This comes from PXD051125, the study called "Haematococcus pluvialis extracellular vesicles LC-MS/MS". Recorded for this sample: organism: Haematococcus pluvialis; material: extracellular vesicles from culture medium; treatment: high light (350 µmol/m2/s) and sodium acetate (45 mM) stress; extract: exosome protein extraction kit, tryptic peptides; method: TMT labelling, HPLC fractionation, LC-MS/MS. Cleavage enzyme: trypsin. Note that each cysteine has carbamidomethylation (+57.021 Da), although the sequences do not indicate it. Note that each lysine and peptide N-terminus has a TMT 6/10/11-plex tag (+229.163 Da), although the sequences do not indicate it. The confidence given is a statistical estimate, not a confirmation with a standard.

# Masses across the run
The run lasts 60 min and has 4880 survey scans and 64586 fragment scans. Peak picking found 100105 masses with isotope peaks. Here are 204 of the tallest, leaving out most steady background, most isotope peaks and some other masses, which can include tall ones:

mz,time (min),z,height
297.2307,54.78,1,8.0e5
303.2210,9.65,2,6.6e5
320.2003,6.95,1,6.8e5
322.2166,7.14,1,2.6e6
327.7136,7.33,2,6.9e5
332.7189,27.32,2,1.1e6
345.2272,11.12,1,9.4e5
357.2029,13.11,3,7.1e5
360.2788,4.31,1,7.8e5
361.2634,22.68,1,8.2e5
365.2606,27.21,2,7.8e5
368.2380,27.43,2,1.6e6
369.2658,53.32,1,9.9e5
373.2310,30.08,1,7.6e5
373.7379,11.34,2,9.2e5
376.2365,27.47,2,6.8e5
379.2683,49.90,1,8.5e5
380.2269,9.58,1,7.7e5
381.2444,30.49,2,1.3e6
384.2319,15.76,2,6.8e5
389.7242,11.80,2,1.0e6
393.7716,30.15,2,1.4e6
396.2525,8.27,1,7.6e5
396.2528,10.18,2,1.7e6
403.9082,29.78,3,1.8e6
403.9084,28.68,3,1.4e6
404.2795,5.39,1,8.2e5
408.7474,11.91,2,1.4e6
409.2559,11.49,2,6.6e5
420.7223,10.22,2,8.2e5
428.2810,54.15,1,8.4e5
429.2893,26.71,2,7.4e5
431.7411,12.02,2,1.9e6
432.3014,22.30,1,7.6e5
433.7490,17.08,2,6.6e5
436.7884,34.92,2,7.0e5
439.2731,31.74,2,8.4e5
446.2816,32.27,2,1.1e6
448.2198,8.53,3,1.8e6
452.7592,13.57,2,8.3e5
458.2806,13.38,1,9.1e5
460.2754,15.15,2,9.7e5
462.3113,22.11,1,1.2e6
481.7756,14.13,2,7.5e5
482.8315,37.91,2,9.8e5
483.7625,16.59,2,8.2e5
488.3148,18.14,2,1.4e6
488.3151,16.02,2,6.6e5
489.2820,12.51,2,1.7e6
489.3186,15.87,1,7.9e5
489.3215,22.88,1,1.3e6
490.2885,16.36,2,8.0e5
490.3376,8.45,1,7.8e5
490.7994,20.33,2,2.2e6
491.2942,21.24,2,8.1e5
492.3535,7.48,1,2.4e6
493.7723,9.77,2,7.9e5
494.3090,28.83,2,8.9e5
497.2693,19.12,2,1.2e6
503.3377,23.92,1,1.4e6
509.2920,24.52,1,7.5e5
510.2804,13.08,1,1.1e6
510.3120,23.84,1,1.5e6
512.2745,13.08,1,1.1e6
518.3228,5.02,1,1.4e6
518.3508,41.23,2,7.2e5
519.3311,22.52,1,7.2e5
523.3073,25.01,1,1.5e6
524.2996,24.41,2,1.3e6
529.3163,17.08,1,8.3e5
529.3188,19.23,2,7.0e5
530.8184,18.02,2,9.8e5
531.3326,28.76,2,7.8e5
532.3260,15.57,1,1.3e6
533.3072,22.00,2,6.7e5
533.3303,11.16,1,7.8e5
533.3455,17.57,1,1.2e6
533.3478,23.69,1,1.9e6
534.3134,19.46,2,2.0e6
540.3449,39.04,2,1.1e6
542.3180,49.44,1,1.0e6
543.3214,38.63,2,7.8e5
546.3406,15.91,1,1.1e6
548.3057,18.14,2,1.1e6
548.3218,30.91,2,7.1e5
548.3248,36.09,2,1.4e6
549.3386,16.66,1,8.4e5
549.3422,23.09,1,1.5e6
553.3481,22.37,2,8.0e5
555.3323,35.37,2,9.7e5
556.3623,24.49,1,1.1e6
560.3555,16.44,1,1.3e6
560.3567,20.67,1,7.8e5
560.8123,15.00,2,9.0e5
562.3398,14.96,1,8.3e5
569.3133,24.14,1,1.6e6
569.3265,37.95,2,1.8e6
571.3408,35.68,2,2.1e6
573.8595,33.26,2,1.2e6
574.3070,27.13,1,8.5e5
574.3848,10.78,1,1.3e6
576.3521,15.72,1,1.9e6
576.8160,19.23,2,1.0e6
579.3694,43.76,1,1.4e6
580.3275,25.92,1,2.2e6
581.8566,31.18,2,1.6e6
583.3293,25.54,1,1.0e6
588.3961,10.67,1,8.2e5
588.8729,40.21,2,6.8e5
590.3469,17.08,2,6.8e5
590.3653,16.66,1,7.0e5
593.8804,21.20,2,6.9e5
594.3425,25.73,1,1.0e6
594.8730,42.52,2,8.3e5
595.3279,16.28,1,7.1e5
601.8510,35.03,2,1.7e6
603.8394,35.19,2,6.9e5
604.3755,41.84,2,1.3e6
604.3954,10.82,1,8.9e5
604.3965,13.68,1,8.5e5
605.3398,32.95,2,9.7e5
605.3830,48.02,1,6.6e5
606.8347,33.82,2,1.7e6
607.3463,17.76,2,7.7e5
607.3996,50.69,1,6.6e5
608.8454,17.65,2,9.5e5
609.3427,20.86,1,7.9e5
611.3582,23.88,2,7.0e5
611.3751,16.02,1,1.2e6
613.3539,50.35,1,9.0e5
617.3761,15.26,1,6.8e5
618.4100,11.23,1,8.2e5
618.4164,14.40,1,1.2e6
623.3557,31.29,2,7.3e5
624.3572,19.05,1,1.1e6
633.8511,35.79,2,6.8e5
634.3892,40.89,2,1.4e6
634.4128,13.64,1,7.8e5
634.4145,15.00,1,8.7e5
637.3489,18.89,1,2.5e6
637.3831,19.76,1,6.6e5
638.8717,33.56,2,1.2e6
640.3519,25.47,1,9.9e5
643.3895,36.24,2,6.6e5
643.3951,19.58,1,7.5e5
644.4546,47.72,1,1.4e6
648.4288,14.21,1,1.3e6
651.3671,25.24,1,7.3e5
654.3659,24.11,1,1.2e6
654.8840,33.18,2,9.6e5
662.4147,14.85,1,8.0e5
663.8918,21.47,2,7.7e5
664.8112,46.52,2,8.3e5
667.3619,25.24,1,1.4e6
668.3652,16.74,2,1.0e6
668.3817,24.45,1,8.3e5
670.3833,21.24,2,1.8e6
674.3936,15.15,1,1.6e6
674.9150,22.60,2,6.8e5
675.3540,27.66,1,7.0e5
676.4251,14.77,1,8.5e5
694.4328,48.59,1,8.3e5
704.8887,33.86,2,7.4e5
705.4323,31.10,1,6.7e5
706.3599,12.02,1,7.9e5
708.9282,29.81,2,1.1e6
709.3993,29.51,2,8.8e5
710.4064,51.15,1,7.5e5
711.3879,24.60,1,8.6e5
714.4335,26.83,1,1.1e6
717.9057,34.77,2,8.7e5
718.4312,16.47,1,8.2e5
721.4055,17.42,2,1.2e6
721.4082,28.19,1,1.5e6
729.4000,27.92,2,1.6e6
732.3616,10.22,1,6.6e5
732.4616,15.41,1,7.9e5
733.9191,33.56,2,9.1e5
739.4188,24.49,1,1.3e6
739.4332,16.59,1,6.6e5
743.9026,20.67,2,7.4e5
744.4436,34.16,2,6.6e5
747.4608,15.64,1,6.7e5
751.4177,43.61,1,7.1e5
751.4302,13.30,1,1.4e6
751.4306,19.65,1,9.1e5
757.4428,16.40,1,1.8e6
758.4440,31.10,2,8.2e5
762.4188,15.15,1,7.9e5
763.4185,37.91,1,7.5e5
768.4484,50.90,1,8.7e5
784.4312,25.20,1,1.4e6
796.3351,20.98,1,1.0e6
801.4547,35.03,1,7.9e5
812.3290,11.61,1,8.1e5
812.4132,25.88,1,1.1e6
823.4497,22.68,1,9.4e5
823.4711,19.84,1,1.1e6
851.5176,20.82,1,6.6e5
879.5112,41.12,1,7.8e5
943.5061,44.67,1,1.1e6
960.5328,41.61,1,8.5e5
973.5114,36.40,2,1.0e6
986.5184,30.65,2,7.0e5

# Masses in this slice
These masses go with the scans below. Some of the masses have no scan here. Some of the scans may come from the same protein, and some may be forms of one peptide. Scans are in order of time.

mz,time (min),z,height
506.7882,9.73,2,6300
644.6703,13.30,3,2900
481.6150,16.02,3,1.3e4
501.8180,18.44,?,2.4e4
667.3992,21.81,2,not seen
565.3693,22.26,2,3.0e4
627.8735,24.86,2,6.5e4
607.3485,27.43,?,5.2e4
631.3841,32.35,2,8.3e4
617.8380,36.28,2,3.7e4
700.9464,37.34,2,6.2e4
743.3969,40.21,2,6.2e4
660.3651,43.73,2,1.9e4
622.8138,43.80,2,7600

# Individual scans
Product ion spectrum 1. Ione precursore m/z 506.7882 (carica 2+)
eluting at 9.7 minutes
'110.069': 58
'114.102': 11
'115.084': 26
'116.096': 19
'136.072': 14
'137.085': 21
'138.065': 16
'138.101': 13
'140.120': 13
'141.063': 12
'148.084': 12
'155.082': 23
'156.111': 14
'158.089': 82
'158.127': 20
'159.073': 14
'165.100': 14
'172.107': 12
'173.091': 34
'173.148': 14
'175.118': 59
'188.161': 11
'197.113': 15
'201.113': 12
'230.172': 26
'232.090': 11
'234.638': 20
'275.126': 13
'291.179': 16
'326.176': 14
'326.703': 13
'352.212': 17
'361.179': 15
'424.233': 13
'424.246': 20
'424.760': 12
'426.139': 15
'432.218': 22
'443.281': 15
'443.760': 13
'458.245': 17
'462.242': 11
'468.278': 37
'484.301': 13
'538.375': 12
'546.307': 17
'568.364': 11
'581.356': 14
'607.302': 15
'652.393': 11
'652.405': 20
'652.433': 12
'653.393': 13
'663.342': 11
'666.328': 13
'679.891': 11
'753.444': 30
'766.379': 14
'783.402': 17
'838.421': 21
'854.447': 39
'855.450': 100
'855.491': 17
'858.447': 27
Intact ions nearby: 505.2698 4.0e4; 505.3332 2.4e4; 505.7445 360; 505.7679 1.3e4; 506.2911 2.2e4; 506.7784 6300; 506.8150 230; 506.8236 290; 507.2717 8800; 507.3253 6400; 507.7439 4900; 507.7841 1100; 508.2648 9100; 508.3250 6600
Matched peaks: none made
Match: no reliable match

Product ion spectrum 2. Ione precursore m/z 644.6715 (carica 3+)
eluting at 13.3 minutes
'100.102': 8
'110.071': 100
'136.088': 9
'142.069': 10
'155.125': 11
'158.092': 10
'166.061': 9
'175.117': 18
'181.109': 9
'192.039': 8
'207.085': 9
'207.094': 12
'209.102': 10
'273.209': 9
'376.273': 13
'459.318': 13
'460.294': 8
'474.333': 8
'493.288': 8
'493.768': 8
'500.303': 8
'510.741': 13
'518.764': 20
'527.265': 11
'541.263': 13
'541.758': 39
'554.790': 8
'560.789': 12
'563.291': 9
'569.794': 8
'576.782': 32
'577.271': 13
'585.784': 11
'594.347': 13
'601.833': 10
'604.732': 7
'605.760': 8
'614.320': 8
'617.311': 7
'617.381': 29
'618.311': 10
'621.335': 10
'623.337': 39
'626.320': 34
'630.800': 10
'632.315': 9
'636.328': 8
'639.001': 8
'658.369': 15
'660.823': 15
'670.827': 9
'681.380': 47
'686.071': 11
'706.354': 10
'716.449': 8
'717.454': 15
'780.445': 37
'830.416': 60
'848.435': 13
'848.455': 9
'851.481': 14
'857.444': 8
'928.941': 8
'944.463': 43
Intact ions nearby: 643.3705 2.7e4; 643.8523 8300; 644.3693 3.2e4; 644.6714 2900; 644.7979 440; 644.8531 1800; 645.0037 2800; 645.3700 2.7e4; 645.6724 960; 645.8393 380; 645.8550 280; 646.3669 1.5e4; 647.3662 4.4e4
Matched peaks: y1 +K at 376.273 | y3 +AM[Oxidation] at 594.347 | y4 +S at 681.380 | y5 +V at 780.445 | y6 +A at 851.481 | b3 +AQA at 500.303 | b5 +GT at 658.369 | b7 +GD at 830.416 | b8 +N at 944.463 | b9++ +H at 541.263 | b10++ +A at 576.782 | b11++ +V at 626.320 | y4-CH4SO at 617.381 | y5-CH4SO at 716.449 | b11-H2O++ at 617.311 | b12-H2O++ at 660.823 | a1 at 273.209 | p-CH4SO+++ at 623.337 | p-NH3+++ at 639.001 | internal HA-CO at 181.109 | internal HA at 209.102 | imm H at 110.071
Match: AQAGTGDNHAVSAM[Oxidation]K
Probability correct: 99%
Alternative assignments: n/a
Protein: Glycosyltransferase (HaLaN_11531, A0A699Z7R9, Haematococcus lacustris)

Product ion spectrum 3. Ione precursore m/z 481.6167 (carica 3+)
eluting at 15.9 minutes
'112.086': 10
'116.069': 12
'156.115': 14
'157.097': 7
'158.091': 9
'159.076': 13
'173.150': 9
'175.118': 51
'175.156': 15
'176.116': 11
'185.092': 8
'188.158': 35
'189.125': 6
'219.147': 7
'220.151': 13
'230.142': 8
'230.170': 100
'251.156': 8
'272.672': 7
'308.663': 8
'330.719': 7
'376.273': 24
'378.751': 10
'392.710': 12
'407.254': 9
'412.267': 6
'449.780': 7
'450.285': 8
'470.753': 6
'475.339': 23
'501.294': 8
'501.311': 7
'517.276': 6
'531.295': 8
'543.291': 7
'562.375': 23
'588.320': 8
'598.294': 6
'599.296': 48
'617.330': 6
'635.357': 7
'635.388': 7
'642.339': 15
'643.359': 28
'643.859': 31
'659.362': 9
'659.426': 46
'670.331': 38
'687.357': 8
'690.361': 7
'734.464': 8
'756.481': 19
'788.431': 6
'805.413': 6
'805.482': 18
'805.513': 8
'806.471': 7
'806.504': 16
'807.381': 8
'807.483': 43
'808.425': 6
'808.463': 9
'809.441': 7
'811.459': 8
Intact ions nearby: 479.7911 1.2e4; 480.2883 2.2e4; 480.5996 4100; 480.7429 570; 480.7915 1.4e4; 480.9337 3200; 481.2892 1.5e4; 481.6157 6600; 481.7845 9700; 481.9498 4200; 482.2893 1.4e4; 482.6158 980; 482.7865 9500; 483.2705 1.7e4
Matched peaks: y1 +K at 376.273 | y2 +V at 475.339 | y3 +S at 562.375 | y4 +P at 659.426 | y5 +P at 756.481 | y5++ at 378.751 | b2 +DR at 501.294 | b2++ at 251.156 | b3++ +D at 308.663 | b4 +A at 687.357 | b5++ +P at 392.710 | b3-NH3 at 599.296 | b4-NH3 at 670.331 | a3 at 588.320 | a4 at 659.362 | imm R-NH3 at 112.086 | cleaved tag at 230.170
Match: DRDAPPSVK
Probability correct: 99%
Alternative assignments: n/a
Protein: RRM domain-containing protein (HaLaN_13832, A0A699ZN08, Haematococcus lacustris)

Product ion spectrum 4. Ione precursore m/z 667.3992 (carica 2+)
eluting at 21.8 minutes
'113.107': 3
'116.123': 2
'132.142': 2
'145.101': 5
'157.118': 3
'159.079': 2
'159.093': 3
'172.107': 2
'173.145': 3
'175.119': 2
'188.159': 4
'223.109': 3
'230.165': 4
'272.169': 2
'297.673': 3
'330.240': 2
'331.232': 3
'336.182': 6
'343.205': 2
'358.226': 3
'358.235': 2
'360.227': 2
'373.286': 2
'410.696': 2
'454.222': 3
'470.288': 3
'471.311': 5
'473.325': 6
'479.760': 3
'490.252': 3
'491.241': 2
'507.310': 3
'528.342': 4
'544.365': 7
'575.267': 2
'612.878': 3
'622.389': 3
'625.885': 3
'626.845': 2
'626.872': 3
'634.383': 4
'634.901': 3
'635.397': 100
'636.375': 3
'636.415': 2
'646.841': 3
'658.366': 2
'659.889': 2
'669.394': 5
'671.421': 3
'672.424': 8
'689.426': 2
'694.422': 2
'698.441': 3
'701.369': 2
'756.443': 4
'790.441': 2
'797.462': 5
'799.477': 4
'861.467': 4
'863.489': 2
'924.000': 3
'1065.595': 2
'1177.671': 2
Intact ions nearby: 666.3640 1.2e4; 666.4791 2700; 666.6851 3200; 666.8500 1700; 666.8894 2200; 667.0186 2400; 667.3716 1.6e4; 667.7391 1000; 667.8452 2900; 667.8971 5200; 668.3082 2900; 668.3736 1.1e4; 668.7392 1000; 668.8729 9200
Matched peaks: y2 +PK at 473.325 | y3 +A at 544.365 | y6 +TM[Oxidation]A at 863.489 | b1 +Q at 358.226 | b2 +L at 471.311 | b5 +TM[Oxidation]A at 790.441 | b6 +A at 861.467 | y5-CH4SO at 698.441 | a1 at 330.240 | p-CH4SO++ at 635.397
Match: QLTM[Oxidation]AAPK
Probability correct: 90%
Alternative assignments: n/a
Protein: Uncharacterized protein (HaLaN_23004, A0A6A0A0T5, Haematococcus lacustris)

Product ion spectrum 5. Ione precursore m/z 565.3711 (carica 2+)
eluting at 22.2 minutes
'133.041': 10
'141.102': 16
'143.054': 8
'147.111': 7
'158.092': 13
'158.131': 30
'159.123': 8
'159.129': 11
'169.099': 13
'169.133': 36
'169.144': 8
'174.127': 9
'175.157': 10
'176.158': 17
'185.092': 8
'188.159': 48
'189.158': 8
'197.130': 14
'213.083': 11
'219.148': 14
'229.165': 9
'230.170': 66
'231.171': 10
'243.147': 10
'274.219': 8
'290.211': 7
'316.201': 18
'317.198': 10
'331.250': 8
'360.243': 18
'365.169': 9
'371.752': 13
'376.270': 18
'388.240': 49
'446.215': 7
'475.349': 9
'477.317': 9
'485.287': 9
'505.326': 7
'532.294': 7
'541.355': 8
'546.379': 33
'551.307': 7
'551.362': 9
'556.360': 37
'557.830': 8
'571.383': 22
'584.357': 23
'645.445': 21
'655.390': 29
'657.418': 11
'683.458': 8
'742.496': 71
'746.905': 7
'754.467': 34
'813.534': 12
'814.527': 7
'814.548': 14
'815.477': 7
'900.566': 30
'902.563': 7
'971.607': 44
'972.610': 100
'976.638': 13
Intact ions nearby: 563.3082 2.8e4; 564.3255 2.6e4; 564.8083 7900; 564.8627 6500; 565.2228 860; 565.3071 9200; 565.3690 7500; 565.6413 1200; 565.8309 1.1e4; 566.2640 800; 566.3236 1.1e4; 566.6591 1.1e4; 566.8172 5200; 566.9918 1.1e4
Matched peaks: y1 +K at 376.270 | y2 +V at 475.349 | y3 +A at 546.379 | y4 +V at 645.445 | y5 +P at 742.496 | y5++ at 371.752 | y6 +A at 813.534 | b1 +S at 317.198 | b2 +A at 388.240 | b3 +P at 485.287 | b4 +V at 584.357 | b5 +A at 655.390 | b6 +V at 754.467 | a2 at 360.243 | p-H2O++ at 556.360 | cleaved tag at 230.170 | cleaved tag M+1 at 231.171
Match: SAPVAVK
Probability correct: 99%
Alternative assignments: n/a
Protein: Protein kinase domain-containing protein (HaLaN_28208, A0A6A0A9V7, Haematococcus lacustris)

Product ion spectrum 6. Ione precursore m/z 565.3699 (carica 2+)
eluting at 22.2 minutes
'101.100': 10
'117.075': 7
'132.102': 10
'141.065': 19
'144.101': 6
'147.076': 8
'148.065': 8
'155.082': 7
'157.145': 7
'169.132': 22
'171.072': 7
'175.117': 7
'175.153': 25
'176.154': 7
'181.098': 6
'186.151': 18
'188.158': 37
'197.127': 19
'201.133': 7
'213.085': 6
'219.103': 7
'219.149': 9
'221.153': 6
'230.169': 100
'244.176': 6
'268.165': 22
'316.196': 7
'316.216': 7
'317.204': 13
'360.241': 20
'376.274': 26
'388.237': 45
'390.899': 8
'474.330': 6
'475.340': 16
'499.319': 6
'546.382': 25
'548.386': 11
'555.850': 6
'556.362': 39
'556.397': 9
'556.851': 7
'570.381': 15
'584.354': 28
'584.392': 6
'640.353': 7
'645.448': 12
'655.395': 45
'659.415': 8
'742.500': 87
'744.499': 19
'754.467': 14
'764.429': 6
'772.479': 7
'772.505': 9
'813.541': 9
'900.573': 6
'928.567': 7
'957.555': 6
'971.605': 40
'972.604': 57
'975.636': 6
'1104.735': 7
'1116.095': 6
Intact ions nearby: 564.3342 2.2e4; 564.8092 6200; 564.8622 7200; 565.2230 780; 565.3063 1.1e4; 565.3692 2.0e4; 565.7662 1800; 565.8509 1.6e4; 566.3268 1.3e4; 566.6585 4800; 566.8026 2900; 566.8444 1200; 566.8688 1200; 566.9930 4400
Same precursor as scan 5 and at about the same time. Recurring here: scan 5's b5, b6, y1, y2, y3, y4, y5 and y6.
Matched peaks: y1 +K at 376.274 | y2 +V at 475.340 | y3 +A at 546.382 | y4 +V at 645.448 | y5 +P at 742.500 | y6 +A at 813.541 | b1 +S at 317.204 | b2 +A at 388.237 | b4 +PV at 584.354 | b5 +A at 655.395 | b6 +V at 754.467 | a2 at 360.241 | p-H2O++ at 556.362 | p-NH3++ at 556.851 | internal APV at 268.165 | cleaved tag at 230.169
Match: SAPVAVK
Probability correct: 99%
Alternative assignments: n/a
Protein: Protein kinase domain-containing protein (HaLaN_28208, A0A6A0A9V7, Haematococcus lacustris)

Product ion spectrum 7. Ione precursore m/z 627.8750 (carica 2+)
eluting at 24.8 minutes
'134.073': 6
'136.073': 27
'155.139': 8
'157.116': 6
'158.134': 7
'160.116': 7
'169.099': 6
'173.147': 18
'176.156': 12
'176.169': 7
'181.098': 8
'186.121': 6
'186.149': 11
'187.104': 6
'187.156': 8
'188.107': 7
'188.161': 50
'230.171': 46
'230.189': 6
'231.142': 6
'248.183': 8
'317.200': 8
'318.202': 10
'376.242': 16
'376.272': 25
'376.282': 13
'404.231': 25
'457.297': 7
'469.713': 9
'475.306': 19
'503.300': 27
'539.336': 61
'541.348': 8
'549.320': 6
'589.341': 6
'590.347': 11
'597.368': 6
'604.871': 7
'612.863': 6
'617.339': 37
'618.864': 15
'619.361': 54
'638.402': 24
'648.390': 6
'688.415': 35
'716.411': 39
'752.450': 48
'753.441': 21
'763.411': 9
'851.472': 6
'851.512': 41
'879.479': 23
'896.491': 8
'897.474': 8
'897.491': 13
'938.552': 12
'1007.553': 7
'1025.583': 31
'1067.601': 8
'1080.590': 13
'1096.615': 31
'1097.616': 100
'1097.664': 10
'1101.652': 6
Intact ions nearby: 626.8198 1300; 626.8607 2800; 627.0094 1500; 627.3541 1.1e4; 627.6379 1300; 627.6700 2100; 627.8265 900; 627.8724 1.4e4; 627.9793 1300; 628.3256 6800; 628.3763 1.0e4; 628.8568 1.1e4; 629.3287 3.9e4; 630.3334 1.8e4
Matched peaks: y1 +K at 376.272 | y2 +Y at 539.336 | y3 +V at 638.402 | y4 +N at 752.450 | y5 +V at 851.512 | y6 +S at 938.552 | b1 +S at 317.200 | b2 +S at 404.231 | b3 +V at 503.300 | b4 +N at 617.339 | b5 +V at 716.411 | b6 +Y at 879.479 | a2 at 376.242 | a3 at 475.306 | a5 at 688.415 | a6 at 851.472 | p-H2O++ at 618.864 | p-NH3++ at 619.361 | imm Y at 136.073 | cleaved tag at 230.171
Match: SSVNVYK
Probability correct: 99%
Alternative assignments: n/a
Protein: sphinganine-1-phosphate aldolase (HaLaN_02942, A0A699YDD8, Haematococcus lacustris)

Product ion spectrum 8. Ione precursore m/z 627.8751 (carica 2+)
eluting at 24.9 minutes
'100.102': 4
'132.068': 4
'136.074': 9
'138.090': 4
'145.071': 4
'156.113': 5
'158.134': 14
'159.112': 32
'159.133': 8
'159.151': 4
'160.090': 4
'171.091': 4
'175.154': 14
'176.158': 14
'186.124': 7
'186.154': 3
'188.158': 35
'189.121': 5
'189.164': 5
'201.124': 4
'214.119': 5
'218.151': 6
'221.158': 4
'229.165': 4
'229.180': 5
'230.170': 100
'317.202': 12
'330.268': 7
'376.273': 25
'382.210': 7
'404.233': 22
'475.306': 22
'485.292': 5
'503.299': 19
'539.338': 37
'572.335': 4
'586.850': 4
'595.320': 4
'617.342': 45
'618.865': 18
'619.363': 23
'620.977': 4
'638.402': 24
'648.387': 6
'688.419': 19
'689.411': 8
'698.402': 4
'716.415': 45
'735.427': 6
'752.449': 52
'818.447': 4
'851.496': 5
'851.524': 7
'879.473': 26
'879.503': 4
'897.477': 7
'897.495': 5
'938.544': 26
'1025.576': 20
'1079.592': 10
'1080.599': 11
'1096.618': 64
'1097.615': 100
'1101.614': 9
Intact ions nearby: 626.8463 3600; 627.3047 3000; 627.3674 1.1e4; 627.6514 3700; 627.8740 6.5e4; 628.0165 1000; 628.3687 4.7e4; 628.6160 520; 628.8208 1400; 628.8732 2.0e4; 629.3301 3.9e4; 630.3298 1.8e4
The same precursor as scan 7 and at about the same time. Shared peaks include scan 7's b5, b6, y1, y2, y3, y4, y5 and y6.
Matched peaks: y1 +K at 376.273 | y2 +Y at 539.338 | y3 +V at 638.402 | y4 +N at 752.449 | y5 +V at 851.524 | y6 +S at 938.544 | b1 +S at 317.202 | b2 +S at 404.233 | b3 +V at 503.299 | b4 +N at 617.342 | b5 +V at 716.415 | b6 +Y at 879.473 | y4-NH3 at 735.427 | b3-H2O at 485.292 | b5-H2O at 698.402 | a3 at 475.306 | a5 at 688.419 | p-H2O++ at 618.865 | p-NH3++ at 619.363 | internal VN-CO at 186.124 | internal VN at 214.119 | imm Y at 136.074 | cleaved tag at 230.170
Match: SSVNVYK
Probability correct: 99%
Alternative assignments: n/a
Protein: sphinganine-1-phosphate aldolase (HaLaN_02942, A0A699YDD8, Haematococcus lacustris)

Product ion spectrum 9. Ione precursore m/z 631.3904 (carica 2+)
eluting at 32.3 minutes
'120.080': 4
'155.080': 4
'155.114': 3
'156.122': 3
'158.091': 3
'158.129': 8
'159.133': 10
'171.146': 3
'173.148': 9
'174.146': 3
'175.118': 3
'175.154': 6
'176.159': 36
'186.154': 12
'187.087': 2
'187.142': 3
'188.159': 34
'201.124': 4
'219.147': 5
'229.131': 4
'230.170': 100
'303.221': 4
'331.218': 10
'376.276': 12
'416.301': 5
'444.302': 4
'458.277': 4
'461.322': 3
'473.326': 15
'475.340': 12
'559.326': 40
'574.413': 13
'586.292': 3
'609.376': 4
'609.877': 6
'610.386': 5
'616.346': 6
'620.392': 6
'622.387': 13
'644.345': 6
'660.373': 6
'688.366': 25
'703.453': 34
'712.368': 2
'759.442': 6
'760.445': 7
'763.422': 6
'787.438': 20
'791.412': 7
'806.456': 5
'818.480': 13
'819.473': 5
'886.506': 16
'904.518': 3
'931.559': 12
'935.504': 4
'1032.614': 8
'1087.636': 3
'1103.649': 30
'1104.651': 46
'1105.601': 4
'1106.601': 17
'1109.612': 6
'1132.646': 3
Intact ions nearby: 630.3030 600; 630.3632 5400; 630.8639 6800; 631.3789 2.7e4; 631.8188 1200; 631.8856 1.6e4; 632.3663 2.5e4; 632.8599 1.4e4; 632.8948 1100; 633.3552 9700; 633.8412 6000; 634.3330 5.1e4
Matched peaks: y1 +K at 376.276 | y2 +V at 475.340 | y3 +V at 574.413 | y4 +E at 703.453 | y5 +D at 818.480 | y6 +L at 931.559 | b1 +T at 331.218 | b2 +L at 444.302 | b3 +D at 559.326 | b4 +E at 688.366 | b5 +V at 787.438 | b6 +V at 886.506 | a1 at 303.221 | a2 at 416.301 | a4 at 660.373 | a5 at 759.442 | p-H2O++ at 622.387 | cleaved tag at 230.170
Match: TLDEVVK
Probability correct: 85%
Alternative assignments: n/a
Protein: Iron-sulfur cluster assembly protein (HaLaN_12355, A0A699Z1V4, Haematococcus lacustris)
Likely interfering peptide: VEGEFPK, 2+, precursor 632.37. Ions: b2 at 458.277 | y2 at 473.326 | y3 at 620.392 | b4 at 644.345 | b5 at 791.412 | y5 at 806.456 | y6 at 935.504

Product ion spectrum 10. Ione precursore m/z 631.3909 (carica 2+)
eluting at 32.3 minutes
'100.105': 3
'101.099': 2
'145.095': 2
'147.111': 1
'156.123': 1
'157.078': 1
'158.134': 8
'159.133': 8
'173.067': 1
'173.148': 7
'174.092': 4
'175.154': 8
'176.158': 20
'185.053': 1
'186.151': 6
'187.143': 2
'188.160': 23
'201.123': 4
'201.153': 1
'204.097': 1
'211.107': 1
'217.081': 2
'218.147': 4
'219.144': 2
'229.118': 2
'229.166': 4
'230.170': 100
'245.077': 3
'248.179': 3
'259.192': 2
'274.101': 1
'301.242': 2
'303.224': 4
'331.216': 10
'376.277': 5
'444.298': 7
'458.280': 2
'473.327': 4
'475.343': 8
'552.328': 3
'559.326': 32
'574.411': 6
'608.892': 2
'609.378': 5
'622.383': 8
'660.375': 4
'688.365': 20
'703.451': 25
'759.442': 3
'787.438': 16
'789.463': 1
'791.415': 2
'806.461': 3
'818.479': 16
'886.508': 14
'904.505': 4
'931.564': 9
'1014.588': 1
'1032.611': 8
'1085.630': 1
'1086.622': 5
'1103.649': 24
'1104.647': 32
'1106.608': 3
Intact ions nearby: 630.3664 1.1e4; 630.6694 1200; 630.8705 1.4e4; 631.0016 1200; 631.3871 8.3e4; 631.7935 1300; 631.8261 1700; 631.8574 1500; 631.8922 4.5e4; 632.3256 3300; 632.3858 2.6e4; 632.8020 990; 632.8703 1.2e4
The same precursor as scan 9 and at about the same time. The peaks in common include scan 9's b5, b6, y1, y2, y3, y4, y5 and y6.
Matched peaks: y1 +K at 376.277 | y2 +V at 475.343 | y3 +V at 574.411 | y4 +E at 703.451 | y5 +D at 818.479 | y6 +L at 931.564 | b1 +T at 331.216 | b2 +L at 444.298 | b3 +D at 559.326 | b4 +E at 688.365 | b5 +V at 787.438 | b6 +V at 886.508 | a1 at 303.224 | a4 at 660.375 | a5 at 759.442 | p-H2O++ at 622.383 | cleaved tag at 230.170
Match: TLDEVVK
Probability correct: 90%
Alternative assignments: n/a
Protein: Iron-sulfur cluster assembly protein (HaLaN_12355, A0A699Z1V4, Haematococcus lacustris)

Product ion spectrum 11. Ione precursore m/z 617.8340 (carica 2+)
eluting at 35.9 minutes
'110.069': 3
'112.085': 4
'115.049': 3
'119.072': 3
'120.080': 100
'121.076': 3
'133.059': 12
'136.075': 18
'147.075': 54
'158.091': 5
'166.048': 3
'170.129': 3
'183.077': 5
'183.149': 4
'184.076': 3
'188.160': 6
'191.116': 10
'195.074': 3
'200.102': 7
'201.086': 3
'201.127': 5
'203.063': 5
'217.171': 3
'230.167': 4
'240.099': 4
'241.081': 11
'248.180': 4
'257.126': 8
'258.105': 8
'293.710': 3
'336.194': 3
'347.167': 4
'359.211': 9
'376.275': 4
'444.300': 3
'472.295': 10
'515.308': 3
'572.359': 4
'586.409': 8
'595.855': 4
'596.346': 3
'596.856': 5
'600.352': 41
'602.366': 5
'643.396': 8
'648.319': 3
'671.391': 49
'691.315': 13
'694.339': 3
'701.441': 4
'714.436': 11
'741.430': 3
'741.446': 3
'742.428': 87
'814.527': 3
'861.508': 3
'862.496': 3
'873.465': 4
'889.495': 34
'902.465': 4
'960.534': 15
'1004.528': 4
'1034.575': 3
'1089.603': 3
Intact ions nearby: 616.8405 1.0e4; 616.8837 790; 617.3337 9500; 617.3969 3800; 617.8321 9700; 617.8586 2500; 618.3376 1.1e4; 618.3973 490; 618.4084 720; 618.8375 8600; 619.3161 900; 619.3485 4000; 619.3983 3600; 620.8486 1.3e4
Matched peaks: y1 +Q at 147.075 | b1 +E at 359.211 | b2 +I at 472.295 | b3 +Q at 600.352 | b4 +A at 671.391 | b5 +A at 742.428 | b6 +F at 889.495 | b7 +A at 960.534 | y2-H2O at 257.126 | y2-NH3 at 258.105 | a2 at 444.300 | a3 at 572.359 | a4 at 643.396 | a5 at 714.436 | internal QA at 200.102 | imm F at 120.080
Match: EIQAAFAQQ
Probability correct: 99%
Alternative assignments: n/a
Protein: RRM domain-containing protein (HaLaN_06153, A0A699YKK7, Haematococcus lacustris)

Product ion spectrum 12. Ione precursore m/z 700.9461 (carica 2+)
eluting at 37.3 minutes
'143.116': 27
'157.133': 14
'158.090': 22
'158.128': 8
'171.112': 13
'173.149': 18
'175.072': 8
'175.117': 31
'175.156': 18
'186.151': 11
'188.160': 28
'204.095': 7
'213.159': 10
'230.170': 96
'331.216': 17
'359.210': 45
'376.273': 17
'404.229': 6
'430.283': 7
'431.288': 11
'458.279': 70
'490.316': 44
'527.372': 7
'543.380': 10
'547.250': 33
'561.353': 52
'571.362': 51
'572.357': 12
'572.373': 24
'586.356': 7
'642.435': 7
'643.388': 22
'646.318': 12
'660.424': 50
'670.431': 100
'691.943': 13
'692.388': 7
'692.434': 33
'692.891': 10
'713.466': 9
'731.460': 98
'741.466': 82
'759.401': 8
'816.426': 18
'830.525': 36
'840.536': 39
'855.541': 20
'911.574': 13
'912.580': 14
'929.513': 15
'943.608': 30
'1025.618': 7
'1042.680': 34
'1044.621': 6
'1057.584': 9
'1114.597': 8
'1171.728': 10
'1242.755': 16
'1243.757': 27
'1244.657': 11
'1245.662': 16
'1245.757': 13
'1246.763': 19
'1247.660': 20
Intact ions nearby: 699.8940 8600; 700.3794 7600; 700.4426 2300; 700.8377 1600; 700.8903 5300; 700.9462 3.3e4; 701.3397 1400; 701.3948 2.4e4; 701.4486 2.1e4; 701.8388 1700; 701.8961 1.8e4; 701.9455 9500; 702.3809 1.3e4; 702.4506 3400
Matched peaks: y1 +K at 376.273 | y2 +N at 490.316 | y3 +A at 561.353 | y4 +V at 660.424 | y5 +A at 731.460 | y6 +V at 830.525 | y7 +L at 943.608 | y8 +V at 1042.680 | b1 +E at 359.210 | b2 +V at 458.279 | b3 +L at 571.362 | b4 +V at 670.431 | b5 +A at 741.466 | b6 +V at 840.536 | b7 +A at 911.574 | b8 +N at 1025.618 | y4-NH3 at 643.388 | a1 at 331.216 | a2 at 430.283 | a4 at 642.435 | p-H2O++ at 691.943 | p-NH3++ at 692.434 | internal VA-CO at 143.116 | internal VA at 171.112 | internal VL at 213.159 | cleaved tag at 230.170 | b7 M+1 at 912.580
Match: EVLVAVANK
Probability correct: 99%
Alternative assignments: n/a
Protein: Glycosyltransferase (HaLaN_11531, A0A699Z7R9, Haematococcus lacustris)

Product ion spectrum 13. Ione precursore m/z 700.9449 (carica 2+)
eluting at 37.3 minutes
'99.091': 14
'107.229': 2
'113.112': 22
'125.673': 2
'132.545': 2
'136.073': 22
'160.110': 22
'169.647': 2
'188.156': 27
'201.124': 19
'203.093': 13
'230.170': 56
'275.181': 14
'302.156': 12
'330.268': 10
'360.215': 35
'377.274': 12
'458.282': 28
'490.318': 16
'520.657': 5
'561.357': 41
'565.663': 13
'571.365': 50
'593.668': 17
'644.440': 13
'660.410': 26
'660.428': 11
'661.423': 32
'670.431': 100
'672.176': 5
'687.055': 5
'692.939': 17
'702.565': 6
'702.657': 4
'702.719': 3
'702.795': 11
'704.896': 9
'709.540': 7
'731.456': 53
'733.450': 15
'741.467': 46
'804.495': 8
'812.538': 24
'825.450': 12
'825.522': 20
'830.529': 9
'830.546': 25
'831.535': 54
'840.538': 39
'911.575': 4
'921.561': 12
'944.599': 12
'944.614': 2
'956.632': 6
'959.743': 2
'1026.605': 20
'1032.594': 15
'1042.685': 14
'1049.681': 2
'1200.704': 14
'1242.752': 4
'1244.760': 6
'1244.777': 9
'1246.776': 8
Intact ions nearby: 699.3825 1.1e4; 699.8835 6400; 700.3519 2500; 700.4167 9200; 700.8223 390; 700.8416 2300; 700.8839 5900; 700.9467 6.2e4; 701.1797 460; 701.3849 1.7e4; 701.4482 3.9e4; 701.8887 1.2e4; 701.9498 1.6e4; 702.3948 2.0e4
The same precursor as scan 12 and at about the same time. Shared peaks include scan 12's b6, b7, y2, y3, y4, y5, y6 and y8.
Matched peaks: y2 +NK at 490.318 | y3 +A at 561.357 | y4 +V at 660.428 | y5 +A at 731.456 | y6 +V at 830.529 | y8 +VL at 1042.685 | b2 +EV at 458.282 | b3 +L at 571.365 | b4 +V at 670.431 | b5 +A at 741.467 | b6 +V at 840.538 | b7 +A at 911.575 | a6 at 812.538 | cleaved tag at 230.170
Match: EVLVAVANK
Probability correct: 99%
Alternative assignments: n/a
Protein: Glycosyltransferase (HaLaN_11531, A0A699Z7R9, Haematococcus lacustris)

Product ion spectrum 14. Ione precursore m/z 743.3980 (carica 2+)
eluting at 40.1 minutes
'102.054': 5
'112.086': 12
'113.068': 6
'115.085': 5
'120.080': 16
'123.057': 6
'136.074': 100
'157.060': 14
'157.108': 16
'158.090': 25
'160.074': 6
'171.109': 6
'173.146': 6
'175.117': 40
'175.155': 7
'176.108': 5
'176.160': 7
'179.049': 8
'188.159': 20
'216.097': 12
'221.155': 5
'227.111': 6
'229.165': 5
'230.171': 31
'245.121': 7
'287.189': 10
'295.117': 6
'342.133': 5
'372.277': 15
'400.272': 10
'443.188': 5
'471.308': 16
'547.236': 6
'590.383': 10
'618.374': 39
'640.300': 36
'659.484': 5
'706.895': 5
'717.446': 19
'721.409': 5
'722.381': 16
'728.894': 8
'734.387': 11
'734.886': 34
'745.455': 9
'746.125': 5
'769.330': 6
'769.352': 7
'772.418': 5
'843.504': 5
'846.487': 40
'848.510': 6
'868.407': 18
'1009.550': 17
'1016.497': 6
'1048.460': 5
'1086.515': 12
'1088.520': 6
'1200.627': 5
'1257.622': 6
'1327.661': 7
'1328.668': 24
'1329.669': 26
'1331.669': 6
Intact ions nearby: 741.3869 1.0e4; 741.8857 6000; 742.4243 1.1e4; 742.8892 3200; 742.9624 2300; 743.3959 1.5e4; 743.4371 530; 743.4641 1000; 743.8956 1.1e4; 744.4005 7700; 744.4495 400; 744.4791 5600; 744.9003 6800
Matched peaks: y1 +R at 175.117 | y5 at 640.300 | y6 +E at 769.352 | y7 +V at 868.407 | y9 +AF at 1086.515 | b1 +G at 287.189 | b2 +L at 400.272 | b3 +A at 471.308 | b4 +F at 618.374 | b5 +V at 717.446 | b6 +E at 846.487 | b7 +Y at 1009.550 | y1-H2O at 157.108 | y1-NH3 at 158.090 | y2-NH3 at 245.121 | a2 at 372.277 | a4 at 590.383 | p-H2O++ at 734.387 | p-NH3++ at 734.886 | internal TN at 216.097 | imm E at 102.054 | imm R-NH3 at 112.086 | imm F at 120.080 | imm Y at 136.074 | cleaved tag at 230.171
Match: GLAFVEYTNSR
Probability correct: 99%
Alternative assignments: n/a
Protein: RRM domain-containing protein (HaLaN_06153, A0A699YKK7, Haematococcus lacustris)

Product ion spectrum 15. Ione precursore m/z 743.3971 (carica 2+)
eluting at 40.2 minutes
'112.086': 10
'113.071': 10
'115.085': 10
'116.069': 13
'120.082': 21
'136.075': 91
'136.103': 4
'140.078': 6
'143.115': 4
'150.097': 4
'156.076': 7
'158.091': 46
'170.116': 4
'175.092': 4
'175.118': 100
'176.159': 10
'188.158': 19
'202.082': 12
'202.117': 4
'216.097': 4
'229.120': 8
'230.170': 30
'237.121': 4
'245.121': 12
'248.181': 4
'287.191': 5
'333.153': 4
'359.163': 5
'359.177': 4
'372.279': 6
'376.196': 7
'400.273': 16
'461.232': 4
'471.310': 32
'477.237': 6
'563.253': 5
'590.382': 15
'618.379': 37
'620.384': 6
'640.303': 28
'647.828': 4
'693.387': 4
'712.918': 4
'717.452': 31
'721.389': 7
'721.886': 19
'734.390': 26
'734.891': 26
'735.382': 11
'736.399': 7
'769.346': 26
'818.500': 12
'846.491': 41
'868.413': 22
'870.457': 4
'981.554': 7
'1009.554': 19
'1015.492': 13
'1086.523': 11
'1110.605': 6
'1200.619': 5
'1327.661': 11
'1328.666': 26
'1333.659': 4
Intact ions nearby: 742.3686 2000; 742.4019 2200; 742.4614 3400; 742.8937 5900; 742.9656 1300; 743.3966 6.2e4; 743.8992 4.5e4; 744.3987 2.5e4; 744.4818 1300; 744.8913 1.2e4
The same precursor as scan 14 and at about the same time. Recurring here: that scan's b5, b6, b7, y1, y5, y6, y7 and y9.
Matched peaks: y1 +R at 175.118 | y3 +NS at 376.196 | y4 +T at 477.237 | y5 +Y at 640.303 | y6 +E at 769.346 | y7 +V at 868.413 | y8 +F at 1015.492 | y9 +A at 1086.523 | b1 +G at 287.191 | b2 +L at 400.273 | b3 +A at 471.310 | b4 +F at 618.379 | b5 +V at 717.452 | b6 +E at 846.491 | b7 +Y at 1009.554 | b8 +T at 1110.605 | y1-NH3 at 158.091 | y2-NH3 at 245.121 | y3-NH3 at 359.163 | a2 at 372.279 | a4 at 590.382 | a6 at 818.500 | a7 at 981.554 | p-H2O++ at 734.390 | p-NH3++ at 734.891 | internal NS at 202.082 | internal TN at 216.097 | internal VE at 229.120 | imm R-NH3 at 112.086 | imm F at 120.082 | imm Y at 136.075 | cleaved tag at 230.170
Match: GLAFVEYTNSR
Probability correct: 99%
Alternative assignments: n/a
Protein: RRM domain-containing protein (HaLaN_06153, A0A699YKK7, Haematococcus lacustris)

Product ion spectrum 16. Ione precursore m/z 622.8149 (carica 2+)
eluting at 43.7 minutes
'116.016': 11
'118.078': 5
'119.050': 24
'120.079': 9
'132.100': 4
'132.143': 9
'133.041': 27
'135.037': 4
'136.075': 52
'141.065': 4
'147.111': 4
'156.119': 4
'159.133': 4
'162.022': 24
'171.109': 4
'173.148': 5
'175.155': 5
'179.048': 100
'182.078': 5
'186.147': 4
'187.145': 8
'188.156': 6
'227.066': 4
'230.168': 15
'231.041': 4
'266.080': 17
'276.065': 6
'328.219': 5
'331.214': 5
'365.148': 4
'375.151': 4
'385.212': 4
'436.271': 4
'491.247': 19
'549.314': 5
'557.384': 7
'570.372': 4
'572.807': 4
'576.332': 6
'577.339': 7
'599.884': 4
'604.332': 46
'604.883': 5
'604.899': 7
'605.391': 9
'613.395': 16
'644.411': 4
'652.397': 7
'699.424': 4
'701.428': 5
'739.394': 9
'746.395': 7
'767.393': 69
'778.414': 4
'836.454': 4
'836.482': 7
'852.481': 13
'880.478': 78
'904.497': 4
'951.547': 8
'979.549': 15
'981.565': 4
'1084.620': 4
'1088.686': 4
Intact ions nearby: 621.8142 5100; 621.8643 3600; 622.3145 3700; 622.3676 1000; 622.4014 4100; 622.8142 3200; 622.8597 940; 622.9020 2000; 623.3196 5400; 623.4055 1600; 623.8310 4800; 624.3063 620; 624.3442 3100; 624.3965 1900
Matched peaks: y1 +C at 179.048 | y2 +S at 266.080 | y3 +V at 365.148 | b1 +T at 331.214 | b2 +C at 491.247 | b3 +L at 604.332 | b4 +Y at 767.393 | b5 +L at 880.478 | b6 +V at 979.549 | a3 at 576.332 | a5 at 852.481 | a6 at 951.547 | imm C(cam) at 133.041 | imm Y at 136.075 | cleaved tag at 230.168
Match: TCLYLVSC
Probability correct: 99%
Alternative assignments: n/a
Protein: 26S proteasome non-ATPase regulatory subunit 2 homolog (HaLaN_04952, A0A699YI37, Haematococcus lacustris)

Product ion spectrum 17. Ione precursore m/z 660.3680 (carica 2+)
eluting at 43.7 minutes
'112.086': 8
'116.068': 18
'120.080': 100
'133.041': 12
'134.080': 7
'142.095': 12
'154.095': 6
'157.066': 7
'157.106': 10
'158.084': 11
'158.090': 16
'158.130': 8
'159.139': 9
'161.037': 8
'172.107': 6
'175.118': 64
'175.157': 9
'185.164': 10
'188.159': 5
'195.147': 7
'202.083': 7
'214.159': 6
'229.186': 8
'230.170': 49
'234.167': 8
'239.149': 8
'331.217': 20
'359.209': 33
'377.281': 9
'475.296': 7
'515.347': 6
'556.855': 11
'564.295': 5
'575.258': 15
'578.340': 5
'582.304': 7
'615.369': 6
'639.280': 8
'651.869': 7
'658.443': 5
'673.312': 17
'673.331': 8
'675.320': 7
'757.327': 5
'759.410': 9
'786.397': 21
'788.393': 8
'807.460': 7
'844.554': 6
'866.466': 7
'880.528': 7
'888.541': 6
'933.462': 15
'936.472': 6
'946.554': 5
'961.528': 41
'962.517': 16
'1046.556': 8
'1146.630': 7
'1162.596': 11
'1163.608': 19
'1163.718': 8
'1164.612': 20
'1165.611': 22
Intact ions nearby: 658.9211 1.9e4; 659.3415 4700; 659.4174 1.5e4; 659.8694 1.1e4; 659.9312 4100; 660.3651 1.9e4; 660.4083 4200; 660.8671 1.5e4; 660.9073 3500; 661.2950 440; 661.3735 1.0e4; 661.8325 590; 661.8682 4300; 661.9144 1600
Matched peaks: y1 +R at 175.118 | y6 at 807.460 | y8 +PG at 961.528 | b1 +E at 359.209 | b4 +PGC at 673.312 | b5 +L at 786.397 | b6 +F at 933.462 | b7 +L at 1046.556 | y1-H2O at 157.106 | y1-NH3 at 158.090 | a1 at 331.217 | p-NH3++ at 651.869 | internal PGCLF at 575.258 | imm R-NH3 at 112.086 | imm F at 120.080 | imm C(cam) at 133.041 | cleaved tag at 230.170
Match: EPGCLFLVR
Probability correct: 99%
Alternative assignments: n/a
Protein: 26S proteasome non-ATPase regulatory subunit 2 homolog (HaLaN_04952, A0A699YI37, Haematococcus lacustris)

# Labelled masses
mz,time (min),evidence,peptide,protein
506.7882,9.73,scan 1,unknown,-
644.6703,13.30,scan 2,AQAGTGDNHAVSAM[Oxidation]K,Glycosyltransferase (A0A699Z7R9)
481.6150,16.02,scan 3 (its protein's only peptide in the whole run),DRDAPPSVK,RRM domain-containing protein (A0A699ZN08) (rests on one peptide)
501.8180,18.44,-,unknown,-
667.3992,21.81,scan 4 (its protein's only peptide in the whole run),QLTM[Oxidation]AAPK,Uncharacterized protein (A0A6A0A0T5) (rests on one peptide)
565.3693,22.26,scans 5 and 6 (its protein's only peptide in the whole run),SAPVAVK,Protein kinase domain-containing protein (A0A6A0A9V7) (rests on one peptide)
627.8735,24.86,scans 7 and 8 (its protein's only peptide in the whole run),SSVNVYK,sphinganine-1-phosphate aldolase (A0A699YDD8) (rests on one peptide)
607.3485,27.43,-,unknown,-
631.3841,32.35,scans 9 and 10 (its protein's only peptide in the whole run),TLDEVVK,Iron-sulfur cluster assembly protein (A0A699Z1V4) (rests on one peptide)
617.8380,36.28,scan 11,EIQAAFAQQ,RRM domain-containing protein (A0A699YKK7)
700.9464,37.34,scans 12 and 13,EVLVAVANK,Glycosyltransferase (A0A699Z7R9)
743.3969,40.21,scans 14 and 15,GLAFVEYTNSR,RRM domain-containing protein (A0A699YKK7)
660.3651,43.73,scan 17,EPGCLFLVR,26S proteasome non-ATPase regulatory subunit 2 homolog (A0A699YI37)
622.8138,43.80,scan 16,TCLYLVSC,26S proteasome non-ATPase regulatory subunit 2 homolog (A0A699YI37)

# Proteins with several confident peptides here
- Scans 2, 12 and 13: 2 peptides of Glycosyltransferase (HaLaN_11531, A0A699Z7R9, Haematococcus lacustris). These scans cover residues 106-114 and 167-181 of its 382 residues.
- Scans 11, 14 and 15: 2 peptides of RRM domain-containing protein (HaLaN_06153, A0A699YKK7, Haematococcus lacustris). These scans cover residues 10-20 and 38-46 of its 210 residues.
- Scans 16 and 17: 2 peptides of 26S proteasome non-ATPase regulatory subunit 2 homolog (HaLaN_04952, A0A699YI37, Haematococcus lacustris). These scans cover residues 218-225 and 680-688 of its 834 residues.